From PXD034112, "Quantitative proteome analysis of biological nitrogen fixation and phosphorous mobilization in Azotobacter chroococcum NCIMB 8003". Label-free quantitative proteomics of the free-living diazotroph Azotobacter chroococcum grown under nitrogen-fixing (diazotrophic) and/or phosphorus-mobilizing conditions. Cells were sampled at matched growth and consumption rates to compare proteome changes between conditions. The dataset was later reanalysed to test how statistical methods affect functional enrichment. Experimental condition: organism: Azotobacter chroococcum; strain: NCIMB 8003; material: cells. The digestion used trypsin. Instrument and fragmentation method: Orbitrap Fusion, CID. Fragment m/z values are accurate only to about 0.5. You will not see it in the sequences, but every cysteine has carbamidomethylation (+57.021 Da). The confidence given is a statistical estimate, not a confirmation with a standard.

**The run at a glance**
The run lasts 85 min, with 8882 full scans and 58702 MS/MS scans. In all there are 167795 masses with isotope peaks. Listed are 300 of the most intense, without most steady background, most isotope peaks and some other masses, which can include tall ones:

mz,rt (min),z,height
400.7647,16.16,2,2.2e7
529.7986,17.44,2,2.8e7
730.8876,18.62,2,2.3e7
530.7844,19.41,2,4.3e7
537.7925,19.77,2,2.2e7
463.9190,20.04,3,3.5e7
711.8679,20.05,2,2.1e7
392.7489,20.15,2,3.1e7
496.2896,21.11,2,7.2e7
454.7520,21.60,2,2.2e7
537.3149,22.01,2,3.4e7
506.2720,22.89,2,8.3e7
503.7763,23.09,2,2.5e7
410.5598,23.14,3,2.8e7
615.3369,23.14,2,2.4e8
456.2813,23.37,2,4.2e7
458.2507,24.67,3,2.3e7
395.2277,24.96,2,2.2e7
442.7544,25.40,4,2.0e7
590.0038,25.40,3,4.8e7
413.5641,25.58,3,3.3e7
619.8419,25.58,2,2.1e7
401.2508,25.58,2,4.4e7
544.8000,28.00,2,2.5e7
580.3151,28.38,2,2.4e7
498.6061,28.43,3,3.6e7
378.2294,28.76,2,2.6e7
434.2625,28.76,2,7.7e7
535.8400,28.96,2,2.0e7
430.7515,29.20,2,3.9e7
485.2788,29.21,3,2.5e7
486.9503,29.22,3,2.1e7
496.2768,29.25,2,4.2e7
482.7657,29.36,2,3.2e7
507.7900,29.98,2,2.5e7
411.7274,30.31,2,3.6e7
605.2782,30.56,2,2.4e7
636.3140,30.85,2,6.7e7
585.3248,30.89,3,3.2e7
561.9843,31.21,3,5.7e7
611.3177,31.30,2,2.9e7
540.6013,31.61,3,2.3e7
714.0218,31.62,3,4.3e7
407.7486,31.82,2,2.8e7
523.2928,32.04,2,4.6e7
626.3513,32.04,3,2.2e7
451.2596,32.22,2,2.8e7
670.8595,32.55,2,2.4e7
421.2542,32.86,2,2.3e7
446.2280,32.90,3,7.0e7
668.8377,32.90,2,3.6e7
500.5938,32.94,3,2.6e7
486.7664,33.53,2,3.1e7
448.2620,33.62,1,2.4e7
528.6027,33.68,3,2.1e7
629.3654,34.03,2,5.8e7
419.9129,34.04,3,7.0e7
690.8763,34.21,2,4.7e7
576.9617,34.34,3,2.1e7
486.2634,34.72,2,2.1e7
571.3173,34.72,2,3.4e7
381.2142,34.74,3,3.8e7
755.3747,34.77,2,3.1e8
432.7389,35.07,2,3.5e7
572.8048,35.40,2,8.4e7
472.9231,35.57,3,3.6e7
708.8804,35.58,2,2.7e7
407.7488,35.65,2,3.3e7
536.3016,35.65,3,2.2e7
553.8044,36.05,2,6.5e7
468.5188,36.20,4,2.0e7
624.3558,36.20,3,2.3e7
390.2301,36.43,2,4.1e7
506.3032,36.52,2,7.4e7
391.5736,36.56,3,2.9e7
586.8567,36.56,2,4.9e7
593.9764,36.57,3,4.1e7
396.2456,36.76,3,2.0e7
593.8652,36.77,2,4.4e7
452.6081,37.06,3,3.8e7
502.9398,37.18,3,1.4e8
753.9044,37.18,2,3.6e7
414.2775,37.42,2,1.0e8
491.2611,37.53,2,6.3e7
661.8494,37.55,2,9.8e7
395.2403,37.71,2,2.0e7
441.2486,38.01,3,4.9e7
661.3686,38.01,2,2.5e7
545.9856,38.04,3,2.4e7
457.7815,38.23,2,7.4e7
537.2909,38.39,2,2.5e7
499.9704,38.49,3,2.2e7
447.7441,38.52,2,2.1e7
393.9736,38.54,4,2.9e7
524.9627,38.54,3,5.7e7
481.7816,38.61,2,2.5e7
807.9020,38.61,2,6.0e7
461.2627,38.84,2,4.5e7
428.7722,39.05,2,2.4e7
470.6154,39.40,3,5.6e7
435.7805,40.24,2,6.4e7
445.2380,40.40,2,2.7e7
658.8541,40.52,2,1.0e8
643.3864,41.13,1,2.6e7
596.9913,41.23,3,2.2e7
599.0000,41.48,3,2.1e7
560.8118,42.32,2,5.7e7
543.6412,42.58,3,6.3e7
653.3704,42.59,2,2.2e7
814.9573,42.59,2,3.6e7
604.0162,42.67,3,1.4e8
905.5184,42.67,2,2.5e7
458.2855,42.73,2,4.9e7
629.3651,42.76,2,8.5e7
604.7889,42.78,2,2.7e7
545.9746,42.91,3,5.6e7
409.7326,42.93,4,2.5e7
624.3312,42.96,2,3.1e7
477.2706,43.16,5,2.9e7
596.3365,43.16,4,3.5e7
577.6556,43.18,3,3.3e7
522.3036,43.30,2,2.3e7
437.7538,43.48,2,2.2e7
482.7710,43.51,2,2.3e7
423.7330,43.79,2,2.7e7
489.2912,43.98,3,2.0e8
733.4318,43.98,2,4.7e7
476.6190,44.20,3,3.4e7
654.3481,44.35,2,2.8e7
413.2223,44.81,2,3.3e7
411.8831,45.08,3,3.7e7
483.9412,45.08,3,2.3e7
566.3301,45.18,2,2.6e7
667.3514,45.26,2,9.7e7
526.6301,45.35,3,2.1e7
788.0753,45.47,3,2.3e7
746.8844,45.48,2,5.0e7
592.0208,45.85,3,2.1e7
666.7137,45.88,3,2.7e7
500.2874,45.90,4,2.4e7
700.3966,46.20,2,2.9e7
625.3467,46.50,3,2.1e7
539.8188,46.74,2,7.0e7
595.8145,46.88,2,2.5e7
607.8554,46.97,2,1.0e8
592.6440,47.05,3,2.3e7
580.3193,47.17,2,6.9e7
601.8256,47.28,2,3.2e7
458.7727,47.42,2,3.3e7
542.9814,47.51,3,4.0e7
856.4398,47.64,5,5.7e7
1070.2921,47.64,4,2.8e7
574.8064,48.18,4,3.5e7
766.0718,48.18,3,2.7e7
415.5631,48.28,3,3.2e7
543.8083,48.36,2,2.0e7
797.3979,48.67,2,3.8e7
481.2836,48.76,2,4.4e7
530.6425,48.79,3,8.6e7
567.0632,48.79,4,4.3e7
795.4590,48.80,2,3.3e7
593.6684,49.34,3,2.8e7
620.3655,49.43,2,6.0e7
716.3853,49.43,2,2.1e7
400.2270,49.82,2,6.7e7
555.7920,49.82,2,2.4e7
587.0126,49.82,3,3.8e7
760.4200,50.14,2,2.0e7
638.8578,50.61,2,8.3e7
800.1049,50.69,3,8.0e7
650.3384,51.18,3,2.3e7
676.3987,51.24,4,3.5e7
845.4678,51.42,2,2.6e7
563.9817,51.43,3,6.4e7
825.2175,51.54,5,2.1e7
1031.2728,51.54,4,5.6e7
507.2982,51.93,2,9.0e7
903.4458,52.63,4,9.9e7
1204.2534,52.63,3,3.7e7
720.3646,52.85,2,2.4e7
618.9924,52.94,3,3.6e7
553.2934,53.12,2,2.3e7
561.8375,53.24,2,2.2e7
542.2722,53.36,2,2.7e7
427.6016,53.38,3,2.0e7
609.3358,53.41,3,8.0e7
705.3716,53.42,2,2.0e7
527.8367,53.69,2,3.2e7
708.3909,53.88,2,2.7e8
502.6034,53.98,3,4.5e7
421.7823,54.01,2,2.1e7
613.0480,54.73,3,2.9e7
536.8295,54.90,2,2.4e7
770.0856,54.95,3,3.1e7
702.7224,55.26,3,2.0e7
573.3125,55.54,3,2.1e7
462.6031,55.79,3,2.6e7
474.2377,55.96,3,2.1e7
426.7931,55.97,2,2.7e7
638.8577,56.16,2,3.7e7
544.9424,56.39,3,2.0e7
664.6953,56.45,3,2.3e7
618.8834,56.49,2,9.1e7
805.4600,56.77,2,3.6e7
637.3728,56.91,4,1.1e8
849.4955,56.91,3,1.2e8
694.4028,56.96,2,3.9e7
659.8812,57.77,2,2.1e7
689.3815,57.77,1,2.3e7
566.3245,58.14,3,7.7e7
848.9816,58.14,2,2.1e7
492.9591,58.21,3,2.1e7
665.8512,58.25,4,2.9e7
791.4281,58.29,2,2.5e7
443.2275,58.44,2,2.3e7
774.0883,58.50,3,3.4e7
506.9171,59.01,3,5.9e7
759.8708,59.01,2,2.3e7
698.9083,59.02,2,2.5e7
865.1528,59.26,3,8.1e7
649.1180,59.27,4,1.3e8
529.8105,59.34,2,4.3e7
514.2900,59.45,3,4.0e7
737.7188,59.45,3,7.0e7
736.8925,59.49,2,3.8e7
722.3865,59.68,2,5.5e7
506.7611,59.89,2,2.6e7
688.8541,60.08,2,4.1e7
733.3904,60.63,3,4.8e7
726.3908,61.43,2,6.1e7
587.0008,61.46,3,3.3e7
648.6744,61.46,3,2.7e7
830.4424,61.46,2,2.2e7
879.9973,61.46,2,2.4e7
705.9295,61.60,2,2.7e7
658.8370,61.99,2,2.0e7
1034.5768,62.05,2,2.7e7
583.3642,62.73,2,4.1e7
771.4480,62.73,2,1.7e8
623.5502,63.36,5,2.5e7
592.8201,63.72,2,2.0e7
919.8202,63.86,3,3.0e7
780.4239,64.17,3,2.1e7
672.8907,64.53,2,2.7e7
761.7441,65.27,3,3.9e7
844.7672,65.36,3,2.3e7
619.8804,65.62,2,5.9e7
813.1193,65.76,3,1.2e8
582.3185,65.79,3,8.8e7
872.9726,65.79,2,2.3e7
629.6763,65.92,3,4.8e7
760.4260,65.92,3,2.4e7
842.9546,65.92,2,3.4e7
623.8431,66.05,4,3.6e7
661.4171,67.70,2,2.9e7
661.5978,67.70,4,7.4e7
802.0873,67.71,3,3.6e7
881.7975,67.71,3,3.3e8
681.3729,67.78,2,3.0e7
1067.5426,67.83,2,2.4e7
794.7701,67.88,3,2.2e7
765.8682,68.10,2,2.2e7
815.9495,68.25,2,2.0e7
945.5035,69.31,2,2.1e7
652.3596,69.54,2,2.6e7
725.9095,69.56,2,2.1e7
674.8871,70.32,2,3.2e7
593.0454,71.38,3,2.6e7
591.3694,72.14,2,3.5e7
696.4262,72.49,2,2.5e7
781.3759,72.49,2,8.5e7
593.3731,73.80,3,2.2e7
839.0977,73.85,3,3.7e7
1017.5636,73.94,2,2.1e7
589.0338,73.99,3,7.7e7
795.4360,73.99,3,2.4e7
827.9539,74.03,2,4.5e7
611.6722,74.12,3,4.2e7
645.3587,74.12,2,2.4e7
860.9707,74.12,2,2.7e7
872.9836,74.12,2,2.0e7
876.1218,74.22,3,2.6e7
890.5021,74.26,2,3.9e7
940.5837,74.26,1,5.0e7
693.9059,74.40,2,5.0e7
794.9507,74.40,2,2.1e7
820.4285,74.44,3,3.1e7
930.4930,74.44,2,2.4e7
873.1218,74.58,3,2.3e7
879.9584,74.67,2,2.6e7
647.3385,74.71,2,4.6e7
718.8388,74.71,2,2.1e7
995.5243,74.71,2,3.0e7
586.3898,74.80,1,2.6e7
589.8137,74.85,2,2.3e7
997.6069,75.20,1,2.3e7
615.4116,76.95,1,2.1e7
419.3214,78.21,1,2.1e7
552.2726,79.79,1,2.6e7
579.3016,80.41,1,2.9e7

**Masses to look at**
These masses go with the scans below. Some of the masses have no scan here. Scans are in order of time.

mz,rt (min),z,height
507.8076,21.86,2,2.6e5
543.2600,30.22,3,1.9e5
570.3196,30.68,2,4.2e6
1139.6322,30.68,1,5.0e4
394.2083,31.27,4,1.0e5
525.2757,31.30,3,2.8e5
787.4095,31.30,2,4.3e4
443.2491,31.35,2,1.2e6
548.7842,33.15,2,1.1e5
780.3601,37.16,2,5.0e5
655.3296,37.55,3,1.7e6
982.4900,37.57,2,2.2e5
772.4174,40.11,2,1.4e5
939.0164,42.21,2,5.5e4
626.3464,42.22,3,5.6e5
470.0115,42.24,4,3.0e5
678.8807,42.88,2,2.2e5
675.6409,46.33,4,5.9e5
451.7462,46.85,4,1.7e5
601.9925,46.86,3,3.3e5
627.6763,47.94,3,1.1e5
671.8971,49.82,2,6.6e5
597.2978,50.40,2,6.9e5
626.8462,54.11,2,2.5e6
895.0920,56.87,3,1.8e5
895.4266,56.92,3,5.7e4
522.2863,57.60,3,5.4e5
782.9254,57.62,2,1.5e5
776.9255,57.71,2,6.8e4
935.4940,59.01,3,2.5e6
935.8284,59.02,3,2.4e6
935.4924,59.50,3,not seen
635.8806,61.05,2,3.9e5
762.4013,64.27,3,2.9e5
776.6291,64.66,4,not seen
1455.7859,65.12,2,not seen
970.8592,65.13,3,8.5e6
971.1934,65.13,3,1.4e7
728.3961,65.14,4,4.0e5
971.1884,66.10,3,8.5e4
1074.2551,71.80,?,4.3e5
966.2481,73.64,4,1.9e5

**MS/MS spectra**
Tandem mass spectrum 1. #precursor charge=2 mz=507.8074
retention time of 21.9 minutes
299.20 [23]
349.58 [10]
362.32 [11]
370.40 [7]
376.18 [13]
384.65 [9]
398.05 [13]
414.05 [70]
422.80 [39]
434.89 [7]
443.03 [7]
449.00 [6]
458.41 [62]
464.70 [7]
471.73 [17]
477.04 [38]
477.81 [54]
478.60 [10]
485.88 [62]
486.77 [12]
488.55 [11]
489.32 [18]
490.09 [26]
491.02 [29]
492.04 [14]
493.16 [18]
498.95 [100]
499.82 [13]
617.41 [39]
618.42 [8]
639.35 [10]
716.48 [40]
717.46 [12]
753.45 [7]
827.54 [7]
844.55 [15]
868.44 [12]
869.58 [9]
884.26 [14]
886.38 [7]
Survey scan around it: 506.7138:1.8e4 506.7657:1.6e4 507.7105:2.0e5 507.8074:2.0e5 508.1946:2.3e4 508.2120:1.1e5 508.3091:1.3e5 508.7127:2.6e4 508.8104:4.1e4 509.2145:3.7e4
Possible peptides:
1) VAQVKINDK (99%)
Fragment matches:
- 498.95: precursor-H2O^2
- 458.41: y8^2
- 716.48: y6
- 617.41: y5
- 422.80: y7^2
- 299.20: b3
- 489.32: y4
- 844.55: y7
- 376.18: y3
- 868.44: b8
- 717.46: y6 M+1
- 639.35: b6
- 618.42: y5 M+1
- 434.89: b8^2
- 753.45: b7
- 370.40: a4
- 827.54: y7-NH3

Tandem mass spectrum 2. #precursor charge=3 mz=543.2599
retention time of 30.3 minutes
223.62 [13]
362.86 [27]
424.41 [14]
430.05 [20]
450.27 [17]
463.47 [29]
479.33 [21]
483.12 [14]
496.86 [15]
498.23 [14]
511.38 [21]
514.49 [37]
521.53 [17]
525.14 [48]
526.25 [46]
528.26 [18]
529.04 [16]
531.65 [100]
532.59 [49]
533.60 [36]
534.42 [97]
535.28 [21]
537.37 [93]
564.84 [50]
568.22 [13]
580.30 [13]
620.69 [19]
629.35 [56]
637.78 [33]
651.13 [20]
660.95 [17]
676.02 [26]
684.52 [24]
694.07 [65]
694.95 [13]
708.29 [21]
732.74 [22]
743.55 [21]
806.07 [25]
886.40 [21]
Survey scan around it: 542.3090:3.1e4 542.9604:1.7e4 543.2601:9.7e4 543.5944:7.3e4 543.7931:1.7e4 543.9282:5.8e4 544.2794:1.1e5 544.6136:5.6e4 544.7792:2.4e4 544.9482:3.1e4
Possible peptides:
1) QIEETTSDYDRE[Methyl]K (35%)
2) QIEETTSDYDR[Methyl]EK (35%)
3) QIEETTSDYD[Methyl]REK (15%)
4) none of these (15%)
Fragment matches for the first candidate:
- 534.42: b9^2
- 537.37: precursor-H2O^3
- 694.07: y11^2
- 629.35: y10^2
- 564.84: y9^2
- 525.14: b9-H2O^2
- 514.49: y8^2
- 362.86: y5^2
- 886.40: b8-H2O
- 660.95: b11-H2O^2
- 483.12: b4-NH3
- 223.62: y3^2

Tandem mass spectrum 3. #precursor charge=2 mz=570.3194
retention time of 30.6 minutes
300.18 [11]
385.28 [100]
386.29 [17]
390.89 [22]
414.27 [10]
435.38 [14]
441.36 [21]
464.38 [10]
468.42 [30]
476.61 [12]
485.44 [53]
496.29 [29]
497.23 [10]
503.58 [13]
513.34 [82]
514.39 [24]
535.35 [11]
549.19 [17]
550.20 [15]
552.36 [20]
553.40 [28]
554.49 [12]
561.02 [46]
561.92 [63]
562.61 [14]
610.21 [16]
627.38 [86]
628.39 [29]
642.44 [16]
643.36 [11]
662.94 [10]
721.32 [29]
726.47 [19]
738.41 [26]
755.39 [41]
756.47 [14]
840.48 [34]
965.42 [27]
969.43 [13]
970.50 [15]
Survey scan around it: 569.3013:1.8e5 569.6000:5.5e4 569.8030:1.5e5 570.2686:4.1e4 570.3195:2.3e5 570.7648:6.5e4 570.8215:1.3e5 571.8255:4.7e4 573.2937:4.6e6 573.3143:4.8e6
Possible peptides:
1) AVENVNQPIR (99%)
Fragment matches:
- 385.28: y3
- 627.38: y5
- 513.34: y4 or b5
- 485.44: y8^2
- 561.02: precursor-H2O^2
- 755.39: b7
- 840.48: y7
- 496.29: b5-NH3 or y4-NH3
- 628.39: y5 M+1
- 965.42: b9
- 738.41: b7-NH3
- 726.47: y6
- 386.29: y3 M+1
- 756.47: b7 M+1
- 969.43: y8
- 300.18: b3
- 414.27: b4

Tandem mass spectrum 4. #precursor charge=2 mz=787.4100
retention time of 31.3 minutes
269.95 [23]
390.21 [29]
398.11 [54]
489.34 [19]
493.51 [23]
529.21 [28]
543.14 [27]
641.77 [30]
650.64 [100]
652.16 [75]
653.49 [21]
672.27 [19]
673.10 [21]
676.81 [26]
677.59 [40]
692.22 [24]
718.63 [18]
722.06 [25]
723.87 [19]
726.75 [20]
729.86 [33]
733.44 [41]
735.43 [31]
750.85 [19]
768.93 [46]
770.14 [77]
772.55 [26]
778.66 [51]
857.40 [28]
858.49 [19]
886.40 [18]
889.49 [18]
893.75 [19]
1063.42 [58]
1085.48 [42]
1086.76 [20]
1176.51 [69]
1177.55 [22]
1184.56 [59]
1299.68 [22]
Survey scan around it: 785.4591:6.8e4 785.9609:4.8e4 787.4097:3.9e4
Possible peptides:
1) YRNIGICAHVDAGK (85%)
2) none of these (15%)
Fragment matches:
- 650.64: b11^2
- 1184.56: b10
- 778.66: precursor-H2O^2
- 1085.48: b9
- 390.21: y4
- 857.40: y8
- 529.21: b4-H2O
- 1299.68: b11
- 858.49: y8 M+1
- 489.34: y5

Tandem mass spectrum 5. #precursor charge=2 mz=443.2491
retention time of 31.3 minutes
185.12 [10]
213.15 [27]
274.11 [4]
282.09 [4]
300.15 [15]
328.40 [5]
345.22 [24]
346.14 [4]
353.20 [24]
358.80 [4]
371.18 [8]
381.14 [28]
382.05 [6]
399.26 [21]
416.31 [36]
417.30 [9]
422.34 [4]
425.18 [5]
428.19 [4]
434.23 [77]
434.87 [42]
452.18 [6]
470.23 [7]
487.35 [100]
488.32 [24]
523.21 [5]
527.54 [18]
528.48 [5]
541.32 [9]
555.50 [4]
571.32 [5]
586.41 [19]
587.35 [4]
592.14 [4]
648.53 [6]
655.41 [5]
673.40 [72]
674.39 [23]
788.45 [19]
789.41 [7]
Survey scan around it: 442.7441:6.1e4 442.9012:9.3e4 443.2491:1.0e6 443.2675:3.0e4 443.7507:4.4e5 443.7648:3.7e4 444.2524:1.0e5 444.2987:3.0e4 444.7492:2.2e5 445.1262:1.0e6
Possible peptides:
1) PDSVAAGLR (99%)
Fragment matches:
- 487.35: y5
- 434.23: precursor-H2O^2
- 673.40: y7
- 416.31: y4
- 381.14: b4-H2O
- 213.15: b2
- 345.22: y3
- 488.32: y5 M+1
- 674.39: y7 M+1
- 399.26: b4
- 788.45: y8
- 586.41: y6
- 300.15: b3
- 185.12: a2
- 417.30: y4 M+1
- 541.32: b6
- 789.41: y8 M+1
- 470.23: b5
- 382.05: b4-H2O M+1
- 452.18: b5-H2O
- 655.41: y7-H2O
- 523.21: b6-H2O
- 282.09: b3-H2O
- 587.35: y6 M+1

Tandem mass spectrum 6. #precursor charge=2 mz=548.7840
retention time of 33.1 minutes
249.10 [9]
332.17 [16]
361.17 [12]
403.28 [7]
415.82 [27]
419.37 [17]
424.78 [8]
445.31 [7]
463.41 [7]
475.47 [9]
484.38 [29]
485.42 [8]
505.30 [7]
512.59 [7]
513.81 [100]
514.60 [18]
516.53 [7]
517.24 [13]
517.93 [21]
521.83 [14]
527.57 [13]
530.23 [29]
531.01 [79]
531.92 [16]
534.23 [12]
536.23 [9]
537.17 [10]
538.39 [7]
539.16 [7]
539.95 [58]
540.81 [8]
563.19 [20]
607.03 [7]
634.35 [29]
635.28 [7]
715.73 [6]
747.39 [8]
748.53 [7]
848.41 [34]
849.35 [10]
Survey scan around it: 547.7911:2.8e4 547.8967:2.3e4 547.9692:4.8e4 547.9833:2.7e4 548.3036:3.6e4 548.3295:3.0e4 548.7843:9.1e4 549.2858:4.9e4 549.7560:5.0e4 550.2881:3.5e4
Possible peptides:
1) FTTLACGGAAK (99%)
Fragment matches:
- 539.95: precursor-H2O^2
- 848.41: y9
- 634.35: y7
- 415.82: y9-H2O^2
- 563.19: y6
- 332.17: b3-H2O
- 534.23: b5
- 849.35: y9 M+1
- 475.47: y10^2
- 249.10: b2
- 747.39: y8
- 424.78: y9^2
- 445.31: b4-H2O
- 403.28: y5
- 635.28: y7 M+1
- 463.41: b4

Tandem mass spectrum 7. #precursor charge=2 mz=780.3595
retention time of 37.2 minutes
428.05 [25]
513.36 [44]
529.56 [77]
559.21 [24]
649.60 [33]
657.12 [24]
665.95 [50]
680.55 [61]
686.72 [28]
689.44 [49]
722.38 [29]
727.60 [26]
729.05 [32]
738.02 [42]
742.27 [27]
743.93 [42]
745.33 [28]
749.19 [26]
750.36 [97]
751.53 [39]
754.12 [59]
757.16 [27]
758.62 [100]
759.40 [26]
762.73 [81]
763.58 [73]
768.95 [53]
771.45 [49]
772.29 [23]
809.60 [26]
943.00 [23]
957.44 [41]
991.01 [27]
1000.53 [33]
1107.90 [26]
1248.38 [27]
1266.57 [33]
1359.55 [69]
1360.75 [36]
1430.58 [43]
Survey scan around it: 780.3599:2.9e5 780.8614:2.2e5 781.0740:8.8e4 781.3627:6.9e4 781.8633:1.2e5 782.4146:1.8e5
Possible peptides: unknown

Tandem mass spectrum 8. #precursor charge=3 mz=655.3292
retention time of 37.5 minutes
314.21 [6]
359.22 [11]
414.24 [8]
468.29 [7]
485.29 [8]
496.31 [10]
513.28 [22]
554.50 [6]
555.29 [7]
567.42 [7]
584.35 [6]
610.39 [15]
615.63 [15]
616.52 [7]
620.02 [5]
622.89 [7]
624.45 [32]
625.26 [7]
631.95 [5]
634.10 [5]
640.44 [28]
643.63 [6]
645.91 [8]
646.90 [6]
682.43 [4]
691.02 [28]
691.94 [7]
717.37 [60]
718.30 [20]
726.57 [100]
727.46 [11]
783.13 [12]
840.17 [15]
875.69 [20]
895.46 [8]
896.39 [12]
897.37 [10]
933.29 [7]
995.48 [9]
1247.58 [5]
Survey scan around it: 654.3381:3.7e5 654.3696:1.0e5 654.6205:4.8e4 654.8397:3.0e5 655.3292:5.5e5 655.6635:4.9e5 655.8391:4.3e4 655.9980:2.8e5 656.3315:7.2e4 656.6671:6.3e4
Possible peptides:
1) VDANIATPDHNVPTTQDR (99%)
Fragment matches:
- 726.57: y13^2
- 717.37: y6
- 624.45: b12^2
- 640.44: y11^2
- 691.02: y12^2
- 513.28: b5
- 875.69: y16^2
- 718.30: y6 M+1
- 840.17: y15^2
- 783.13: y14^2
- 359.22: y6^2
- 496.31: b5-NH3
- 485.29: a5
- 895.46: b17^2
- 933.29: y17^2
- 567.42: b6-NH3
- 584.35: b6
- 1247.58: b12

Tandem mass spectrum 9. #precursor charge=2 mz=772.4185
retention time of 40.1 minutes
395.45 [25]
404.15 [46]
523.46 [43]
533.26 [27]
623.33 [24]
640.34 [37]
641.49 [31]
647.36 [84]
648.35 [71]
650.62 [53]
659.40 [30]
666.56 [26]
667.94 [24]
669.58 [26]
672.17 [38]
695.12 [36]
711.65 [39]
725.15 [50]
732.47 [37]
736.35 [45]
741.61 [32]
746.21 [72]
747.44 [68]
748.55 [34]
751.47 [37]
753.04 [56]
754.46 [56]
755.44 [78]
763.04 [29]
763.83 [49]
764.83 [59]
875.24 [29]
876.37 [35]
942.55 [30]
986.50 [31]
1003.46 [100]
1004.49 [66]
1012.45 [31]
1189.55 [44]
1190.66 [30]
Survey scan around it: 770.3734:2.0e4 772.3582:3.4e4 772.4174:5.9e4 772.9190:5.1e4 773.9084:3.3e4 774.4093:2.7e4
Possible peptides:
1) LLQSVQEVNETQR (99%)
Fragment matches:
- 1003.46: y8
- 647.36: y5
- 746.21: y6
- 1004.49: y8 M+1
- 404.15: y3
- 1189.55: y10
- 659.40: y11^2
- 1190.66: y10 M+1
- 875.24: y7
- 763.04: precursor-H2O^2
- 533.26: y4
- 669.58: b6

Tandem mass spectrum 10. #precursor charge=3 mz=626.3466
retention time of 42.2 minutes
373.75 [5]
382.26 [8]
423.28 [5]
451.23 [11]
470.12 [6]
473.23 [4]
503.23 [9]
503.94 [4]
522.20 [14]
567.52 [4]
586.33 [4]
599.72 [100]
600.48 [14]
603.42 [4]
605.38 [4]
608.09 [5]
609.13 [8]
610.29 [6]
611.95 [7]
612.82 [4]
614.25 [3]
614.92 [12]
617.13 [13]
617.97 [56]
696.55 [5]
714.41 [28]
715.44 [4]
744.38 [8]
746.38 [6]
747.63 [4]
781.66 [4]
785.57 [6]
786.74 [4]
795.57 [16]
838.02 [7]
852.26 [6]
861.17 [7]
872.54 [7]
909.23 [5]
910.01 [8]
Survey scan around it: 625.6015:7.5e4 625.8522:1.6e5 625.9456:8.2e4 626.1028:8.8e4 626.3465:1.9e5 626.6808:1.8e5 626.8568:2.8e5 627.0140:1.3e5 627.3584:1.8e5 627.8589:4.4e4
Possible peptides:
1) RSSRFELEQGTLGQIR (98%)
Fragment matches:
- 795.57: b14^2
- 503.23: b8^2
- 744.38: y7
- 861.17: y15^2
- 872.54: y8
- 746.38: b6-NH3
- 567.52: b9^2
- 473.23: y4
- 586.33: y5

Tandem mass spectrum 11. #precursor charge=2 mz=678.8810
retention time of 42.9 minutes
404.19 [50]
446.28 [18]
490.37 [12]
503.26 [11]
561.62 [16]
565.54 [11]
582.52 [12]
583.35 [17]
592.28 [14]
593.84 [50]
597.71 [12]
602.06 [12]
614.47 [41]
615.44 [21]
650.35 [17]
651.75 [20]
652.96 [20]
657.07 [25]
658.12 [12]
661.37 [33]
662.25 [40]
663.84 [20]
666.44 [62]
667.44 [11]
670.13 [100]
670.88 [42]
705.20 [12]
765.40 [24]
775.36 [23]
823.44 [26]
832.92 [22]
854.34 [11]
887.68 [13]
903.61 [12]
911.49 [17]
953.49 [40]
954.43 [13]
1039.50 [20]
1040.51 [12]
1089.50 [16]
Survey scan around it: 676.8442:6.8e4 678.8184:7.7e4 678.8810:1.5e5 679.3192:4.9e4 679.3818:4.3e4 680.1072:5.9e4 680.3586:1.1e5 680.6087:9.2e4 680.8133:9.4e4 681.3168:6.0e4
Possible peptides:
1) GPIDAKLTDAVEK (99%)
Fragment matches:
- 670.13: precursor-H2O^2
- 662.25: y6
- 775.36: y7
- 446.28: y4
- 650.35: y12^2
- 911.49: b9
- 1089.50: y10
- 903.61: y8
- 602.06: y11^2

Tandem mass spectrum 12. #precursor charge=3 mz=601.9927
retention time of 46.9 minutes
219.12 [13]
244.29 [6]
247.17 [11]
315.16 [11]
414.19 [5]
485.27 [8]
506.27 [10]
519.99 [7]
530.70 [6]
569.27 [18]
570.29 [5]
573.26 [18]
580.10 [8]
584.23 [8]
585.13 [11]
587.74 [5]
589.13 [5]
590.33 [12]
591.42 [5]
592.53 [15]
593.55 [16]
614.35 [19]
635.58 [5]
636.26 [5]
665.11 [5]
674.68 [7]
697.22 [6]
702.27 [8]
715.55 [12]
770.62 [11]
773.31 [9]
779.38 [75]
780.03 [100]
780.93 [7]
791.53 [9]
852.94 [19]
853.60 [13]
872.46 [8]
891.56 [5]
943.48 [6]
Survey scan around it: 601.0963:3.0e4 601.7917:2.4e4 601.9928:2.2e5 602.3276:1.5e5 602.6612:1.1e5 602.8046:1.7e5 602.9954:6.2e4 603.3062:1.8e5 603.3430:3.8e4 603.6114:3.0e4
Possible peptides:
1) VFGATDGHKFVNGVLDK (99%)
Fragment matches:
- 779.38: y15^2
- 852.94: y16^2
- 573.26: b6-H2O
- 569.27: y16^3
- 219.12: a2
- 715.55: y13^2 or b14^2
- 770.62: y15-H2O^2
- 247.17: b2
- 530.70: b10^2
- 665.11: y12^2
- 891.56: y8

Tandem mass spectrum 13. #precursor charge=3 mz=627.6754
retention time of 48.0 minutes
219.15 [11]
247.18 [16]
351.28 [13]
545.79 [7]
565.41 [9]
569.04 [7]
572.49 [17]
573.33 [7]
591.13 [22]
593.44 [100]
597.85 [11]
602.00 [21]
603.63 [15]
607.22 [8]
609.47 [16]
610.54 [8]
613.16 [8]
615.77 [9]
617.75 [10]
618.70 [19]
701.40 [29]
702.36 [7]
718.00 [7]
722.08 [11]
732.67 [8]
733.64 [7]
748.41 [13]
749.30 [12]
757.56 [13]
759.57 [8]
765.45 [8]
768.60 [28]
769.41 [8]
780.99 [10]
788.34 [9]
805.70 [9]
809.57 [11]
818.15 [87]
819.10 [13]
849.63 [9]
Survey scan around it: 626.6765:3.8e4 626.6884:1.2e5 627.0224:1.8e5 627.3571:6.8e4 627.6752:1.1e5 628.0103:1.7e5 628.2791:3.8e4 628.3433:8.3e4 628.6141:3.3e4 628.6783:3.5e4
Possible peptides:
1) FVVASKYGLGASPDAGVSR (90%)
Fragment matches:
- 818.15: y17^2
- 701.40: y7
- 768.60: y16^2
- 591.13: b12^2
- 247.18: b2
- 351.28: y7^2
- 219.15: a2
- 788.34: y8
- 759.57: y16-H2O^2
- 702.36: y7 M+1
- 545.79: y17^3

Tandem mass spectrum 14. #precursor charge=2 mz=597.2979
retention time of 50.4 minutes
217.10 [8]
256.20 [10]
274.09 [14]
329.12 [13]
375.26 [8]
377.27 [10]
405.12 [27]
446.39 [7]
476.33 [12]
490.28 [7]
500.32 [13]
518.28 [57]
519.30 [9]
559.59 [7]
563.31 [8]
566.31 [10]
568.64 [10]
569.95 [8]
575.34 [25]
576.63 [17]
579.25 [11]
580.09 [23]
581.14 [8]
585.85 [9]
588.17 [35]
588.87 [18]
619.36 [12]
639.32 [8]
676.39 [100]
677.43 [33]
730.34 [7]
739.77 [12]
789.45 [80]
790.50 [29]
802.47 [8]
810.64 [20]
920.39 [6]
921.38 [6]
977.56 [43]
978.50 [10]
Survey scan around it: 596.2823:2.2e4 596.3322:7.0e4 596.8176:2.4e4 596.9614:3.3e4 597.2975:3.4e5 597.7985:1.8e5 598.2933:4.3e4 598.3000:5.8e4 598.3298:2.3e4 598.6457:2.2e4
Possible peptides:
1) DTGMITEADLK (99%)
Fragment matches:
- 676.39: y6
- 789.45: y7
- 518.28: b5
- 977.56: y9
- 588.17: precursor-H2O^2
- 677.43: y6 M+1
- 790.50: y7 M+1
- 405.12: b4
- 575.34: y5
- 274.09: b3
- 500.32: b5-H2O
- 619.36: b6
- 978.50: y9 M+1
- 377.27: a4
- 256.20: b3-H2O
- 519.30: b5 M+1
- 217.10: b2
- 375.26: y3
- 490.28: a5
- 446.39: y4
- 730.34: b7-H2O
- 920.39: y8

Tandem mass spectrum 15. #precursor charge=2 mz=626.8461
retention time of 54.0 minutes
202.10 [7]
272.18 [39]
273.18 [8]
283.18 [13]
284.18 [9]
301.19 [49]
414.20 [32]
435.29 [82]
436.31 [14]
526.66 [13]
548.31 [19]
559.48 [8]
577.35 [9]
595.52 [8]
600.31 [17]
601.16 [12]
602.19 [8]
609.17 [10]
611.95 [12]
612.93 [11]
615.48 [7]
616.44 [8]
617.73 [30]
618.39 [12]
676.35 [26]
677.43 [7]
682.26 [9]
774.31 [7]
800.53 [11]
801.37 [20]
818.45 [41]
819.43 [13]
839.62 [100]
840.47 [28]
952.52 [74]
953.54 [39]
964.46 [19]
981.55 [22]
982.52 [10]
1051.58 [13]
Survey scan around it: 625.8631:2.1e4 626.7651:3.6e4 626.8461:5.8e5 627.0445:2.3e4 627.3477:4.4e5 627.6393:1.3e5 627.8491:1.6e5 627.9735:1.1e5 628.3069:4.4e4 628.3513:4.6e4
Possible peptides:
1) NSVIYQIYPR (99%)
Fragment matches:
- 839.62: y6
- 435.29: y3
- 952.52: y7
- 301.19: b3
- 818.45: b7
- 272.18: y2
- 953.54: y7 M+1
- 414.20: b4
- 617.73: precursor-H2O^2
- 840.47: y6 M+1
- 676.35: y5
- 981.55: b8
- 801.37: b7-NH3
- 964.46: b8-NH3
- 548.31: y4
- 436.31: y3 M+1
- 819.43: b7 M+1
- 526.66: y8^2
- 1051.58: y8
- 283.18: b3-H2O
- 800.53: b7-H2O
- 982.52: b8 M+1
- 577.35: b5
- 202.10: b2

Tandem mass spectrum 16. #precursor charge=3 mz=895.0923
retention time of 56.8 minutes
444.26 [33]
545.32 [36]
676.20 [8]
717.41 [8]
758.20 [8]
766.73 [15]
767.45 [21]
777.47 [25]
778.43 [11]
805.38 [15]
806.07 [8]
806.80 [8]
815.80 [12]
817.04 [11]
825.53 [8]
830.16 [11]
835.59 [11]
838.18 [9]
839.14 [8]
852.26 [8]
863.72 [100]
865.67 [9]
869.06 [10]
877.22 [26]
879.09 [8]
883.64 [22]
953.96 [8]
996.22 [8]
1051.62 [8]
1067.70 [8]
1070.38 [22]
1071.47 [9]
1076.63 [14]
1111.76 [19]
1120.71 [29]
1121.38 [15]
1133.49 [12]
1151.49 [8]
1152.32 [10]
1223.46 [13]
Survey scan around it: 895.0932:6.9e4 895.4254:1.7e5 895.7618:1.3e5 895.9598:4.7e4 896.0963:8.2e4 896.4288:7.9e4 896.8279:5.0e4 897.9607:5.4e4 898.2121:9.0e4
Possible peptides:
1) EMQAHPASEAGNPLVDMQTMTPTAR (90%)
Fragment matches:
- 545.32: y5
- 444.26: y4
- 1120.71: b21^2
- 777.47: y7
- 1070.38: b20^2
- 766.73: b15^2
- 1223.46: b12
- 1133.49: y10-H2O
- 778.43: y7 M+1
- 676.20: y6 or b6-H2O
- 953.96: b18^2
- 1151.49: y10
- 717.41: b14^2

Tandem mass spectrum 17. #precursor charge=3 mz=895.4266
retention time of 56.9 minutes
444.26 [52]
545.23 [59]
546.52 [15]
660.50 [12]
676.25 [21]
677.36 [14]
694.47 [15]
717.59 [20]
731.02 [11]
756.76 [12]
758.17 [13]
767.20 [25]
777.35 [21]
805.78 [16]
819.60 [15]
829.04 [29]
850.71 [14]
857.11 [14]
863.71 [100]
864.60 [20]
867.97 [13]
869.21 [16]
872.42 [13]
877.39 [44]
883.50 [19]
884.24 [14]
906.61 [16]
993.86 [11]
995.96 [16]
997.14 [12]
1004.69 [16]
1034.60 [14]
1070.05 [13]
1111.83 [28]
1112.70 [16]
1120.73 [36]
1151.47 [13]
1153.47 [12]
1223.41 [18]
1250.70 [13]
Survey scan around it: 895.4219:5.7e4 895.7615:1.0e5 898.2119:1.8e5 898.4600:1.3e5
Possible peptides:
1) EMQAHPASEAGNPLVDMQTMTPTAR isolated at M+1 (90%)
Fragment matches:
- 545.23: y5
- 444.26: y4
- 1120.73: b21^2
- 777.35: y7
- 676.25: y6
- 717.59: b14^2
- 1223.41: b12
- 1004.69: b19^2
- 1070.05: b20^2
- 1151.47: y10
- 731.02: y13^2

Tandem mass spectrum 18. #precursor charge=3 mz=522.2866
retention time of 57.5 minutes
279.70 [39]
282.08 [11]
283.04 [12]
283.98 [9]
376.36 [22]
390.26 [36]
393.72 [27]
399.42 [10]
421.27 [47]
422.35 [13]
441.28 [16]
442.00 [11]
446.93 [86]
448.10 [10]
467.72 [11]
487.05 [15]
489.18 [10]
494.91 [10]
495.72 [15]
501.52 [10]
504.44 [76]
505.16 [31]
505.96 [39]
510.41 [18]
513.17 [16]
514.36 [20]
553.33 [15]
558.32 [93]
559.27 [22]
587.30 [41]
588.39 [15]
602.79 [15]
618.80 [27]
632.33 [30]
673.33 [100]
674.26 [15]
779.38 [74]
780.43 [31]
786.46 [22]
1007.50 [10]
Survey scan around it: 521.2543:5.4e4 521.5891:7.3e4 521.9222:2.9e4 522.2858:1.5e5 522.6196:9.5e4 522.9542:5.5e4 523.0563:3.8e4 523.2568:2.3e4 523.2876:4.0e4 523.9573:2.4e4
Possible peptides:
1) HLGIPGGFLDPQGTR (90%)
Fragment matches:
- 673.33: y6
- 558.32: y5
- 446.93: b9^2
- 504.44: b10^2
- 779.38: b8
- 421.27: b4
- 279.70: y5^2
- 390.26: b8^2
- 780.43: b8 M+1
- 632.33: b7
- 393.72: y7^2
- 786.46: y7
- 559.27: y5 M+1
- 495.72: y9^2
- 674.26: y6 M+1
- 422.35: b4 M+1
- 467.72: y8^2
- 1007.50: b10

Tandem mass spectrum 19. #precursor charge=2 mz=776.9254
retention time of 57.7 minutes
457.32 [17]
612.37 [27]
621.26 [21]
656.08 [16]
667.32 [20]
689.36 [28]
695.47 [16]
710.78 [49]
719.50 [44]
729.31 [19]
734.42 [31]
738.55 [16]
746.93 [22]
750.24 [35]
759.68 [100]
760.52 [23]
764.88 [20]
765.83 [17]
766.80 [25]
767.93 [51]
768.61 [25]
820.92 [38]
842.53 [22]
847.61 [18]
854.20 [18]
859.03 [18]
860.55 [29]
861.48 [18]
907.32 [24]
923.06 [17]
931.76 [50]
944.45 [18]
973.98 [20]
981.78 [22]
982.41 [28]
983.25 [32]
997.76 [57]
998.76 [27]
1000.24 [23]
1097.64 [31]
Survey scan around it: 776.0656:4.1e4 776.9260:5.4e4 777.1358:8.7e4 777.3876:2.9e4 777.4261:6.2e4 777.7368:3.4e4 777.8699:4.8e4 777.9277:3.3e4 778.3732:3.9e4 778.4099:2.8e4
Possible peptides:
1) DQNVVHTFPLGIGR (90%)
Fragment matches:
- 759.68: y7
- 997.76: y9
- 767.93: precursor-H2O^2
- 719.50: y13^2
- 860.55: y8
- 612.37: y6
- 998.76: y9 M+1
- 760.52: y7 M+1
- 842.53: y8-H2O
- 861.48: y8 M+1
- 457.32: b4

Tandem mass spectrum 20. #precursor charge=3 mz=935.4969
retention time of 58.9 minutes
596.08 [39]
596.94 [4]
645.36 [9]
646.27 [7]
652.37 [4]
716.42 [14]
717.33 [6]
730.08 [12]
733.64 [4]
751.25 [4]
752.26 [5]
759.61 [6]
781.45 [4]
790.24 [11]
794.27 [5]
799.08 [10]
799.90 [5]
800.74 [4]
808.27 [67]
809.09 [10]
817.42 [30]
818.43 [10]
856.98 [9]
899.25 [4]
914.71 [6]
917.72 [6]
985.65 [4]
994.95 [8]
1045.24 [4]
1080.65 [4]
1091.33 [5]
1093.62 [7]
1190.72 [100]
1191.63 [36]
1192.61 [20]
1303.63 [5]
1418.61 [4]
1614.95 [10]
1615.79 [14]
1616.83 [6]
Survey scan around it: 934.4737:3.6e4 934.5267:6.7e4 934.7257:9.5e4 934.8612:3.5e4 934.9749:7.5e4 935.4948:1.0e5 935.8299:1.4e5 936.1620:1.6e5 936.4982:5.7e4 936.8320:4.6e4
Possible peptides:
1) AKIELSSSQQTDVNLPYITADQTGPK (60%)
2) none of these (40%)
Fragment matches:
- 1190.72: y11
- 808.27: b15^2
- 596.08: y11^2
- 1191.63: y11 M+1
- 817.42: y8
- 716.42: y7
- 818.43: y8 M+1
- 1614.95: b15
- 799.08: b15-H2O^2
- 645.36: y6
- 1093.62: y10
- 717.33: y7 M+1
- 985.65: b18-H2O^2
- 1045.24: b19^2
- 1080.65: b20^2
- 652.37: y12^2

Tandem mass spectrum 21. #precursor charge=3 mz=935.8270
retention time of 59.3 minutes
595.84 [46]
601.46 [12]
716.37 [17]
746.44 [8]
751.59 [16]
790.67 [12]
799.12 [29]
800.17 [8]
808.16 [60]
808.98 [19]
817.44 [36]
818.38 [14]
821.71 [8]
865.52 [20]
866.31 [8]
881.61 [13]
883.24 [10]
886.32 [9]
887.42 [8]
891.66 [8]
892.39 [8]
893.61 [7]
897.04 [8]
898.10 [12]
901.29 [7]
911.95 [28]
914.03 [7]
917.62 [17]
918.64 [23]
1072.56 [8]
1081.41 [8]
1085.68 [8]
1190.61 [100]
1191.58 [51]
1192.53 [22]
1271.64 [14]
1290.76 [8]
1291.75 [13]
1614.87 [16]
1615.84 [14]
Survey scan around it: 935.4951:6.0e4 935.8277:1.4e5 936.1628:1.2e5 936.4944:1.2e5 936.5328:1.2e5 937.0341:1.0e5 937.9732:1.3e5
Possible peptides:
1) AKIELSSSQQTDVNLPYITADQTGPK isolated at M+1 (55%)
2) none of these (45%)
Fragment matches:
- 1190.61: y11
- 808.16: b15^2
- 1191.58: y11 M+1
- 595.84: y11^2
- 817.44: y8
- 799.12: b15-H2O^2
- 911.95: y25^3
- 716.37: y7
- 1614.87: b15
- 751.59: b14^2
- 1615.84: b15 M+1
- 1271.64: b12-NH3
- 818.38: y8 M+1
- 1072.56: b10

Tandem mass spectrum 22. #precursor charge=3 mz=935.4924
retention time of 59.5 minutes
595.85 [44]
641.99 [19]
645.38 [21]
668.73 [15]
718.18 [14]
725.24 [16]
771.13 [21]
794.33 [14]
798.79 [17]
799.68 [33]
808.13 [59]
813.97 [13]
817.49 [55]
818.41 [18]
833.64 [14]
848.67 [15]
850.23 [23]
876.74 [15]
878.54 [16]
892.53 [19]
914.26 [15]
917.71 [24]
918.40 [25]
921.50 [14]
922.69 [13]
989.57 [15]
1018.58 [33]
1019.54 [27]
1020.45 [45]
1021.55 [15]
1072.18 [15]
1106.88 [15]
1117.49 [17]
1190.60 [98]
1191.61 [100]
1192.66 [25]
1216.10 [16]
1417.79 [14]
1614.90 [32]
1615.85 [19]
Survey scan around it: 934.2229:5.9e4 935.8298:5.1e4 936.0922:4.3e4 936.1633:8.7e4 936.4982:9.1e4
Possible peptides:
1) AKIELSSSQQTDVNLPYITADQTGPK (60%)
2) none of these (40%)
Fragment matches:
- 1190.60: y11
- 808.13: b15^2
- 817.49: y8
- 595.85: y11^2
- 1614.90: b15
- 645.38: y6
- 1615.85: b15 M+1
- 818.41: y8 M+1
- 1417.79: y13

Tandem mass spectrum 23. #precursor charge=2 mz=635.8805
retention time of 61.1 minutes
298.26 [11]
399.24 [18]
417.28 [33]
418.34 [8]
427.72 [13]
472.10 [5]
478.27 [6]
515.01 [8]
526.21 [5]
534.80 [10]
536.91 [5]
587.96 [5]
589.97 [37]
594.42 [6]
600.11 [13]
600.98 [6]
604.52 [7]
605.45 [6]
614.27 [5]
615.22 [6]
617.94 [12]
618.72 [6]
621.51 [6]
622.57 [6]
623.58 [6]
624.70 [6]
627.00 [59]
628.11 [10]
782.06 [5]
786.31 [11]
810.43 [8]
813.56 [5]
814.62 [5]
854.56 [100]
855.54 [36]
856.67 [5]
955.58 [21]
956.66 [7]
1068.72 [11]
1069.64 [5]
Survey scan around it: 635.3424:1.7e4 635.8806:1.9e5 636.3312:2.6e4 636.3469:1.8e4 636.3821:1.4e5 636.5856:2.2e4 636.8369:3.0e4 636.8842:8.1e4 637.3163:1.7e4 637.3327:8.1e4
Possible peptides:
1) TTLTPEGLLVAR (90%)
Fragment matches:
- 854.56: y8
- 627.00: precursor-H2O^2
- 855.54: y8 M+1
- 417.28: b4
- 955.58: y9
- 399.24: b4-H2O
- 427.72: y8^2
- 1068.72: y10
- 298.26: b3-H2O
- 534.80: y10^2
- 418.34: b4 M+1
- 956.66: y9 M+1
- 478.27: y9^2
- 813.56: b8
- 1069.64: y10 M+1

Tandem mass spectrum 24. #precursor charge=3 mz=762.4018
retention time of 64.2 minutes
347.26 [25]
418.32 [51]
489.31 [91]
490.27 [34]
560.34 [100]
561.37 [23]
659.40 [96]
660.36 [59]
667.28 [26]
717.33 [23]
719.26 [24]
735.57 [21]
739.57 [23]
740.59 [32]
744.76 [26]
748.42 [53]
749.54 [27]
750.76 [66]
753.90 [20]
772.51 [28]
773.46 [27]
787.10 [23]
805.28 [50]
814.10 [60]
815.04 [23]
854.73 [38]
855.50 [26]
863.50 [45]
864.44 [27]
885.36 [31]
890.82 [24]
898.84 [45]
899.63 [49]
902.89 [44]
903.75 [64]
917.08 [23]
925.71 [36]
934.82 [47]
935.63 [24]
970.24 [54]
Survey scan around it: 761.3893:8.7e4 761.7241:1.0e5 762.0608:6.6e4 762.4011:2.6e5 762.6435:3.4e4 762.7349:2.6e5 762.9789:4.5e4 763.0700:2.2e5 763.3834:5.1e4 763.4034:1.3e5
Possible peptides:
1) YSVMPDRIETGTYLVAAAATR (99%)
Fragment matches:
- 560.34: y6
- 659.40: y7
- 489.31: y5
- 814.10: b14^2
- 970.24: b18^2
- 418.32: y4
- 934.82: b17^2
- 898.84: b16^2
- 863.50: b15^2
- 902.89: y17^2
- 854.73: y16^2
- 490.27: y5 M+1
- 772.51: y8
- 347.26: y3
- 719.26: y14^2
- 561.37: y6 M+1

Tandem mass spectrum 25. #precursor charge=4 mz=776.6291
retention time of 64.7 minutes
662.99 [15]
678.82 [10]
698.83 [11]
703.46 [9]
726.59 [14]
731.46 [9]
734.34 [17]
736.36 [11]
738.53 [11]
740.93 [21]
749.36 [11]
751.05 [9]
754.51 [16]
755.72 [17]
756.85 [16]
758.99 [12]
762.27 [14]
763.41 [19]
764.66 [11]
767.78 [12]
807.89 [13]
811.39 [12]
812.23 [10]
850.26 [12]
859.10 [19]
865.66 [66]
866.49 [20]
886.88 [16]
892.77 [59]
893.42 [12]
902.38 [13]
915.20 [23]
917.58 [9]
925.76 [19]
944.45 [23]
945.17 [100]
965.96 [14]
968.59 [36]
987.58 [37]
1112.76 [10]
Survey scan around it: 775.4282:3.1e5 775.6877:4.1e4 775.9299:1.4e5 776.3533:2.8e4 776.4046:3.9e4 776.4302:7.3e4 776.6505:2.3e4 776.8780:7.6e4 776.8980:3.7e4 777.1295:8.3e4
Possible peptides:
1) GSGAGVQDFLNKTVDFAASDSAM[Oxidation]KDEDIAK (99%)
Fragment matches:
- 865.66: y16^2
- 892.77: y24^3
- 987.58: y28^3
- 968.59: y27^3
- 915.20: y17^2
- 807.89: y15^2

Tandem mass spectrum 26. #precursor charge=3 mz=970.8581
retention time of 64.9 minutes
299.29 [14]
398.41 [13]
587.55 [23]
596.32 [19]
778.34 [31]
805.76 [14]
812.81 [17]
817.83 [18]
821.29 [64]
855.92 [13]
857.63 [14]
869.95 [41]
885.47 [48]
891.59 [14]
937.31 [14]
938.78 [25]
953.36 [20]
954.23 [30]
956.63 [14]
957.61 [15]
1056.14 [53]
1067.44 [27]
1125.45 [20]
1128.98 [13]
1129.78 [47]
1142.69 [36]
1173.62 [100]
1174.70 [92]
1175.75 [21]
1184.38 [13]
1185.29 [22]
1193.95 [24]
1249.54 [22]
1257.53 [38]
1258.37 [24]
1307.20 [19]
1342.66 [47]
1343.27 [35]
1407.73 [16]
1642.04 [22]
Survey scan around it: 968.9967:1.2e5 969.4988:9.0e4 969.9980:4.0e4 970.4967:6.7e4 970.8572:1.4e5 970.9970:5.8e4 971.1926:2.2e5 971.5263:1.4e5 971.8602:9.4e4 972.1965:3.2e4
Possible peptides:
1) VQAVQQFGGNIKPEQLPANLFQEQAR (90%)
Fragment matches:
- 1173.62: y10
- 1174.70: y10 M+1
- 821.29: y14^2
- 885.47: y15^2
- 1342.66: y24^2
- 869.95: b16^2
- 1257.53: y22^2
- 1142.69: b11
- 778.34: y6
- 1067.44: b20^2
- 587.55: y10^2
- 1125.45: b11-NH3
- 953.36: b18^2
- 812.81: b15^2
- 891.59: y7
- 299.29: b3
- 398.41: b4
- 1128.98: y20^2
- 1184.38: y21-H2O^2

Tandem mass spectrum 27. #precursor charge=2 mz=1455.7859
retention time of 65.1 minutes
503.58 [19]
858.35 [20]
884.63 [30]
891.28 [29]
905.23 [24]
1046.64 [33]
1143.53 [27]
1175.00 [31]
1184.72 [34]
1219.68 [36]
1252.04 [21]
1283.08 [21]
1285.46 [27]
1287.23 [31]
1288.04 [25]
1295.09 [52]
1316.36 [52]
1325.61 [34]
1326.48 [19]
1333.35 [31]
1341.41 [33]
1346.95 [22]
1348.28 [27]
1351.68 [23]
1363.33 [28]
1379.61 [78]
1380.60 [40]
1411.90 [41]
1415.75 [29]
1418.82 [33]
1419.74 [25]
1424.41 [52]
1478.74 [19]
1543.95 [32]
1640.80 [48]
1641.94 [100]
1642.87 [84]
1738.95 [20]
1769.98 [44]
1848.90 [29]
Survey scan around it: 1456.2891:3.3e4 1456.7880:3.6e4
Possible peptides:
1) VQAVQQFGGNIKPEQLPANLFQEQAR (90%)
Fragment matches:
- 1640.80: y14
- 1543.95: y13
- 1333.35: b24^2 or y24-H2O^2
- 891.28: y7
- 858.35: b8
- 1478.74: b14-H2O

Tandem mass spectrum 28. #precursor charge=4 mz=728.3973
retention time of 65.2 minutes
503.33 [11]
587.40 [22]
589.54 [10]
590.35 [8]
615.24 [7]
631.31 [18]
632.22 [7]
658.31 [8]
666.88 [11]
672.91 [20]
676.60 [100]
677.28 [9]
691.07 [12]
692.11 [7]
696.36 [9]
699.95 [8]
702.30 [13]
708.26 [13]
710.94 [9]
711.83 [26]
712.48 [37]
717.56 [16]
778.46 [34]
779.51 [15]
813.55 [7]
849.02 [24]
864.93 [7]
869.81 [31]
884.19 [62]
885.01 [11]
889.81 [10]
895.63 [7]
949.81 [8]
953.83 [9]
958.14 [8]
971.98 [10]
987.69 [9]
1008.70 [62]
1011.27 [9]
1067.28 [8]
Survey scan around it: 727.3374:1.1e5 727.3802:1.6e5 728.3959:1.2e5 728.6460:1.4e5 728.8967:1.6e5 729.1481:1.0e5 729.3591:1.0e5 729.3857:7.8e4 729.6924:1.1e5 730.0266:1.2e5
The same neutral mass as scan 26, at another charge and at about the same time. Recurring here: scan 26's b16^2, b18^2, b20^2, y6 and y10^2.
Possible peptides:
1) VQAVQQFGGNIKPEQLPANLFQEQAR (90%)
Fragment matches:
- 778.46: y6
- 869.81: b16^2
- 587.40: y10^2
- 631.31: y5
- 779.51: y6 M+1
- 503.33: y4
- 953.83: b18^2
- 1067.28: b20^2
- 632.22: y5 M+1

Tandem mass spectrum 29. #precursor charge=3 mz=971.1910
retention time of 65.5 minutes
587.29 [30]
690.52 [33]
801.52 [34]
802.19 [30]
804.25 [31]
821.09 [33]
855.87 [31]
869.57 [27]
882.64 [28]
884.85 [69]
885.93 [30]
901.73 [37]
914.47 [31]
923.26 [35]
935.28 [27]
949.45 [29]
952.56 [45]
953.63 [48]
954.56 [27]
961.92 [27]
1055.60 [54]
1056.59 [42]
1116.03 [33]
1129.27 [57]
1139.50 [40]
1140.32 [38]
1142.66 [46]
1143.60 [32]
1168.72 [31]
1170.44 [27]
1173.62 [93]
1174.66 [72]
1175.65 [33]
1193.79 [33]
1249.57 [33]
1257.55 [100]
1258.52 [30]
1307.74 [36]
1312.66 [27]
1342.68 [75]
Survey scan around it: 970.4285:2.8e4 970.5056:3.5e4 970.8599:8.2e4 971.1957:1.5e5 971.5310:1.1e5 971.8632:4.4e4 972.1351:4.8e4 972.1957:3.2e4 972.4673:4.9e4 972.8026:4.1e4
Possible peptides:
1) VQAVQQFGGNIKPEQLPANLFQEQAR isolated at M+1 (80%)
2) none of these (20%)
Fragment matches:
- 1257.55: y22^2
- 1173.62: y10
- 1342.68: y24^2
- 1174.66: y10 M+1
- 884.85: y15^2
- 1129.27: y20^2
- 1055.60: y19^2
- 953.63: b18^2
- 1142.66: b11
- 801.52: b7
- 821.09: y14^2
- 1143.60: b11 M+1
- 587.29: y10^2
- 869.57: b16^2

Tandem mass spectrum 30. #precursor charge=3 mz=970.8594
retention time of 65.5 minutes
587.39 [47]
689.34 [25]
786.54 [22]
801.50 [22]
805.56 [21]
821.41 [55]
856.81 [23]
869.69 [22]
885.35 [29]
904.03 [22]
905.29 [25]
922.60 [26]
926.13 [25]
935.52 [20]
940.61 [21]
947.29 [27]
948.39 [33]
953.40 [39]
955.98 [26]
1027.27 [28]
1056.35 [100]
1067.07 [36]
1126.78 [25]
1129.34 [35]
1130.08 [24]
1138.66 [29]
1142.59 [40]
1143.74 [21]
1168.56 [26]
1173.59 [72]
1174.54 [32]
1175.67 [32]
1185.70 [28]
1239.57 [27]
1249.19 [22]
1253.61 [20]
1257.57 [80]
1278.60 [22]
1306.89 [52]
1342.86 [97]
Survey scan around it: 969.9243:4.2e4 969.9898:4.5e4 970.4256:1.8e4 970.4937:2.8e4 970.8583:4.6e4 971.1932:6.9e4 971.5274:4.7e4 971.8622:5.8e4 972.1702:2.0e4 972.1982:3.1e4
Same neutral mass as scan 28, at another charge and at about the same time. Shared peaks include scan 28's b16^2, b18^2, b20^2 and y10^2.
Possible peptides:
1) VQAVQQFGGNIKPEQLPANLFQEQAR (90%)
Fragment matches:
- 1257.57: y22^2
- 1173.59: y10
- 821.41: y14^2
- 1306.89: y23^2
- 587.39: y10^2
- 1142.59: b11
- 953.40: b18^2
- 1067.07: b20^2
- 1129.34: y20^2
- 1174.54: y10 M+1
- 885.35: y15^2
- 1027.27: y18^2
- 869.69: b16^2
- 801.50: b7
- 1143.74: b11 M+1
- 1253.61: b12-NH3

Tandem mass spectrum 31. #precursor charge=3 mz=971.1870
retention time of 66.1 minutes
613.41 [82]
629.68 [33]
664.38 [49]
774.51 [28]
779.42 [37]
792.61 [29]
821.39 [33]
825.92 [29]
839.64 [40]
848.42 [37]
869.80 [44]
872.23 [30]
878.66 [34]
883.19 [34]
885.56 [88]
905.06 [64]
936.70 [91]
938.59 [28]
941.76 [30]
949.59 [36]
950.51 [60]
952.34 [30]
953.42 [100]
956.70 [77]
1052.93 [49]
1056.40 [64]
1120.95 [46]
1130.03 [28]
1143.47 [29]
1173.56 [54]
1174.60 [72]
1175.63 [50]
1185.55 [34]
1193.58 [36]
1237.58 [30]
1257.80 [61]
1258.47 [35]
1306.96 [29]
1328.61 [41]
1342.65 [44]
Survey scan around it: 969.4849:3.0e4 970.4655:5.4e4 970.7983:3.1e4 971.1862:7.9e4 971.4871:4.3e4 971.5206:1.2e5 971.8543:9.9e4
Possible peptides:
1) VQAVQQFGGNIKPEQLPANLFQ[Deamidated]EQAR (40%)
2) VQAVQQFGGNIKPEQLPANLFQEQ[Deamidated]AR (35%)
3) VQAVQQFGGNIKPEQLPAN[Deamidated]LFQEQAR (5%)
4) none of these (20%)
Fragment matches for the first candidate:
- 953.42: b18^2
- 885.56: y15^2
- 1174.60: y10
- 1056.40: y19^2
- 1257.80: y22^2
- 1175.63: y10 M+1
- 869.80: b16^2
- 1342.65: y24^2
- 779.42: y6
- 1193.58: y21^2
- 821.39: y14^2
- 941.76: y16^2
- 1306.96: y23^2
- 1130.03: y20^2
- 938.59: y25^3

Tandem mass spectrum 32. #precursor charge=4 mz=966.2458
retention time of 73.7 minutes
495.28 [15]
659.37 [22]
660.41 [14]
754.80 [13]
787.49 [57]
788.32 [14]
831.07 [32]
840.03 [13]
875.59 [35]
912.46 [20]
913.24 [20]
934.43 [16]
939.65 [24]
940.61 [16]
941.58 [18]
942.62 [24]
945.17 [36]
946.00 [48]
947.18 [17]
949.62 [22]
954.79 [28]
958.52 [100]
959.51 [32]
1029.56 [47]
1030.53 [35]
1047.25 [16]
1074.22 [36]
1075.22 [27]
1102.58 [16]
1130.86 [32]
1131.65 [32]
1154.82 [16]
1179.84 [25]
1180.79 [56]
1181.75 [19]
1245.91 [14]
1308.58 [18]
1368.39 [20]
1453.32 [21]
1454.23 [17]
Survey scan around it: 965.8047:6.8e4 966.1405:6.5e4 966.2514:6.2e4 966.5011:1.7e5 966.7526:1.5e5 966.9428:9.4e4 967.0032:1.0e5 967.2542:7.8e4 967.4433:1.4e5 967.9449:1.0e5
Possible peptides:
1) VLAHLCGVEAPREPDEPYILVMDEVAPSDVASLNR (90%)
Fragment matches:
- 958.52: y9
- 787.49: b21^3
- 1029.56: y10
- 945.17: b25^3
- 1074.22: b19^2
- 1030.53: y10 M+1
- 831.07: b22^3
- 959.51: y9 M+1
- 1130.86: b20^2
- 659.37: y6
- 912.46: b24^3
- 941.58: y9-NH3
- 1245.91: b22^2

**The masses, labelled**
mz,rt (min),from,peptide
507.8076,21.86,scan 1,VAQVKINDK
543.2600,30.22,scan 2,QIEETTSDYDRE[Methyl]K (site uncertain)
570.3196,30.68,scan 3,AVENVNQPIR
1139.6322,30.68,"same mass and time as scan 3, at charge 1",AVENVNQPIR
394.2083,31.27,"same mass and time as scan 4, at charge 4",YRNIGICAHVDAGK
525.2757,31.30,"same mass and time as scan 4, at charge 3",YRNIGICAHVDAGK
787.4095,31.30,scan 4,YRNIGICAHVDAGK
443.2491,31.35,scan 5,PDSVAAGLR
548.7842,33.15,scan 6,FTTLACGGAAK
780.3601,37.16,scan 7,no label
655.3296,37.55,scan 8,VDANIATPDHNVPTTQDR
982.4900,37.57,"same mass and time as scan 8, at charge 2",VDANIATPDHNVPTTQDR
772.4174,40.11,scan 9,LLQSVQEVNETQR
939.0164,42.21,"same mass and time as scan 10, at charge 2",RSSRFELEQGTLGQIR
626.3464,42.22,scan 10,RSSRFELEQGTLGQIR
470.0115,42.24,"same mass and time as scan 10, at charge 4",RSSRFELEQGTLGQIR
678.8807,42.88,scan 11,GPIDAKLTDAVEK
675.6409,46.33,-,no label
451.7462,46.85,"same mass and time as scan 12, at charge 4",VFGATDGHKFVNGVLDK
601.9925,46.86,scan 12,VFGATDGHKFVNGVLDK
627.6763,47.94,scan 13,FVVASKYGLGASPDAGVSR
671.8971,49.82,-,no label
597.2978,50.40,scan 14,DTGMITEADLK
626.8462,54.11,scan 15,NSVIYQIYPR
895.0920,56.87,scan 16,EMQAHPASEAGNPLVDMQTMTPTAR
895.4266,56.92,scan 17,EMQAHPASEAGNPLVDMQTMTPTAR isolated at M+1
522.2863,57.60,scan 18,HLGIPGGFLDPQGTR
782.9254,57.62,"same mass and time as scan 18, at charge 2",HLGIPGGFLDPQGTR
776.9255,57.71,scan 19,DQNVVHTFPLGIGR
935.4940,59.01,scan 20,AKIELSSSQQTDVNLPYITADQTGPK (uncertain)
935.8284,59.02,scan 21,AKIELSSSQQTDVNLPYITADQTGPK isolated at M+1 (uncertain)
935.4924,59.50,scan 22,AKIELSSSQQTDVNLPYITADQTGPK (uncertain)
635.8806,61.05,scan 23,TTLTPEGLLVAR
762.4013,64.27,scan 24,YSVMPDRIETGTYLVAAAATR
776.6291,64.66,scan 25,GSGAGVQDFLNKTVDFAASDSAM[Oxidation]KDEDIAK
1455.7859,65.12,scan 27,VQAVQQFGGNIKPEQLPANLFQEQAR
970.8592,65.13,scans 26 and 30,VQAVQQFGGNIKPEQLPANLFQEQAR
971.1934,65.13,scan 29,VQAVQQFGGNIKPEQLPANLFQEQAR isolated at M+1 (uncertain)
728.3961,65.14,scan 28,VQAVQQFGGNIKPEQLPANLFQEQAR
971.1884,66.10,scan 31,VQAVQQFGGNIKPEQLPANLFQ[Deamidated]EQAR (only a guess)
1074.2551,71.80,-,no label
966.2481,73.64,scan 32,VLAHLCGVEAPREPDEPYILVMDEVAPSDVASLNR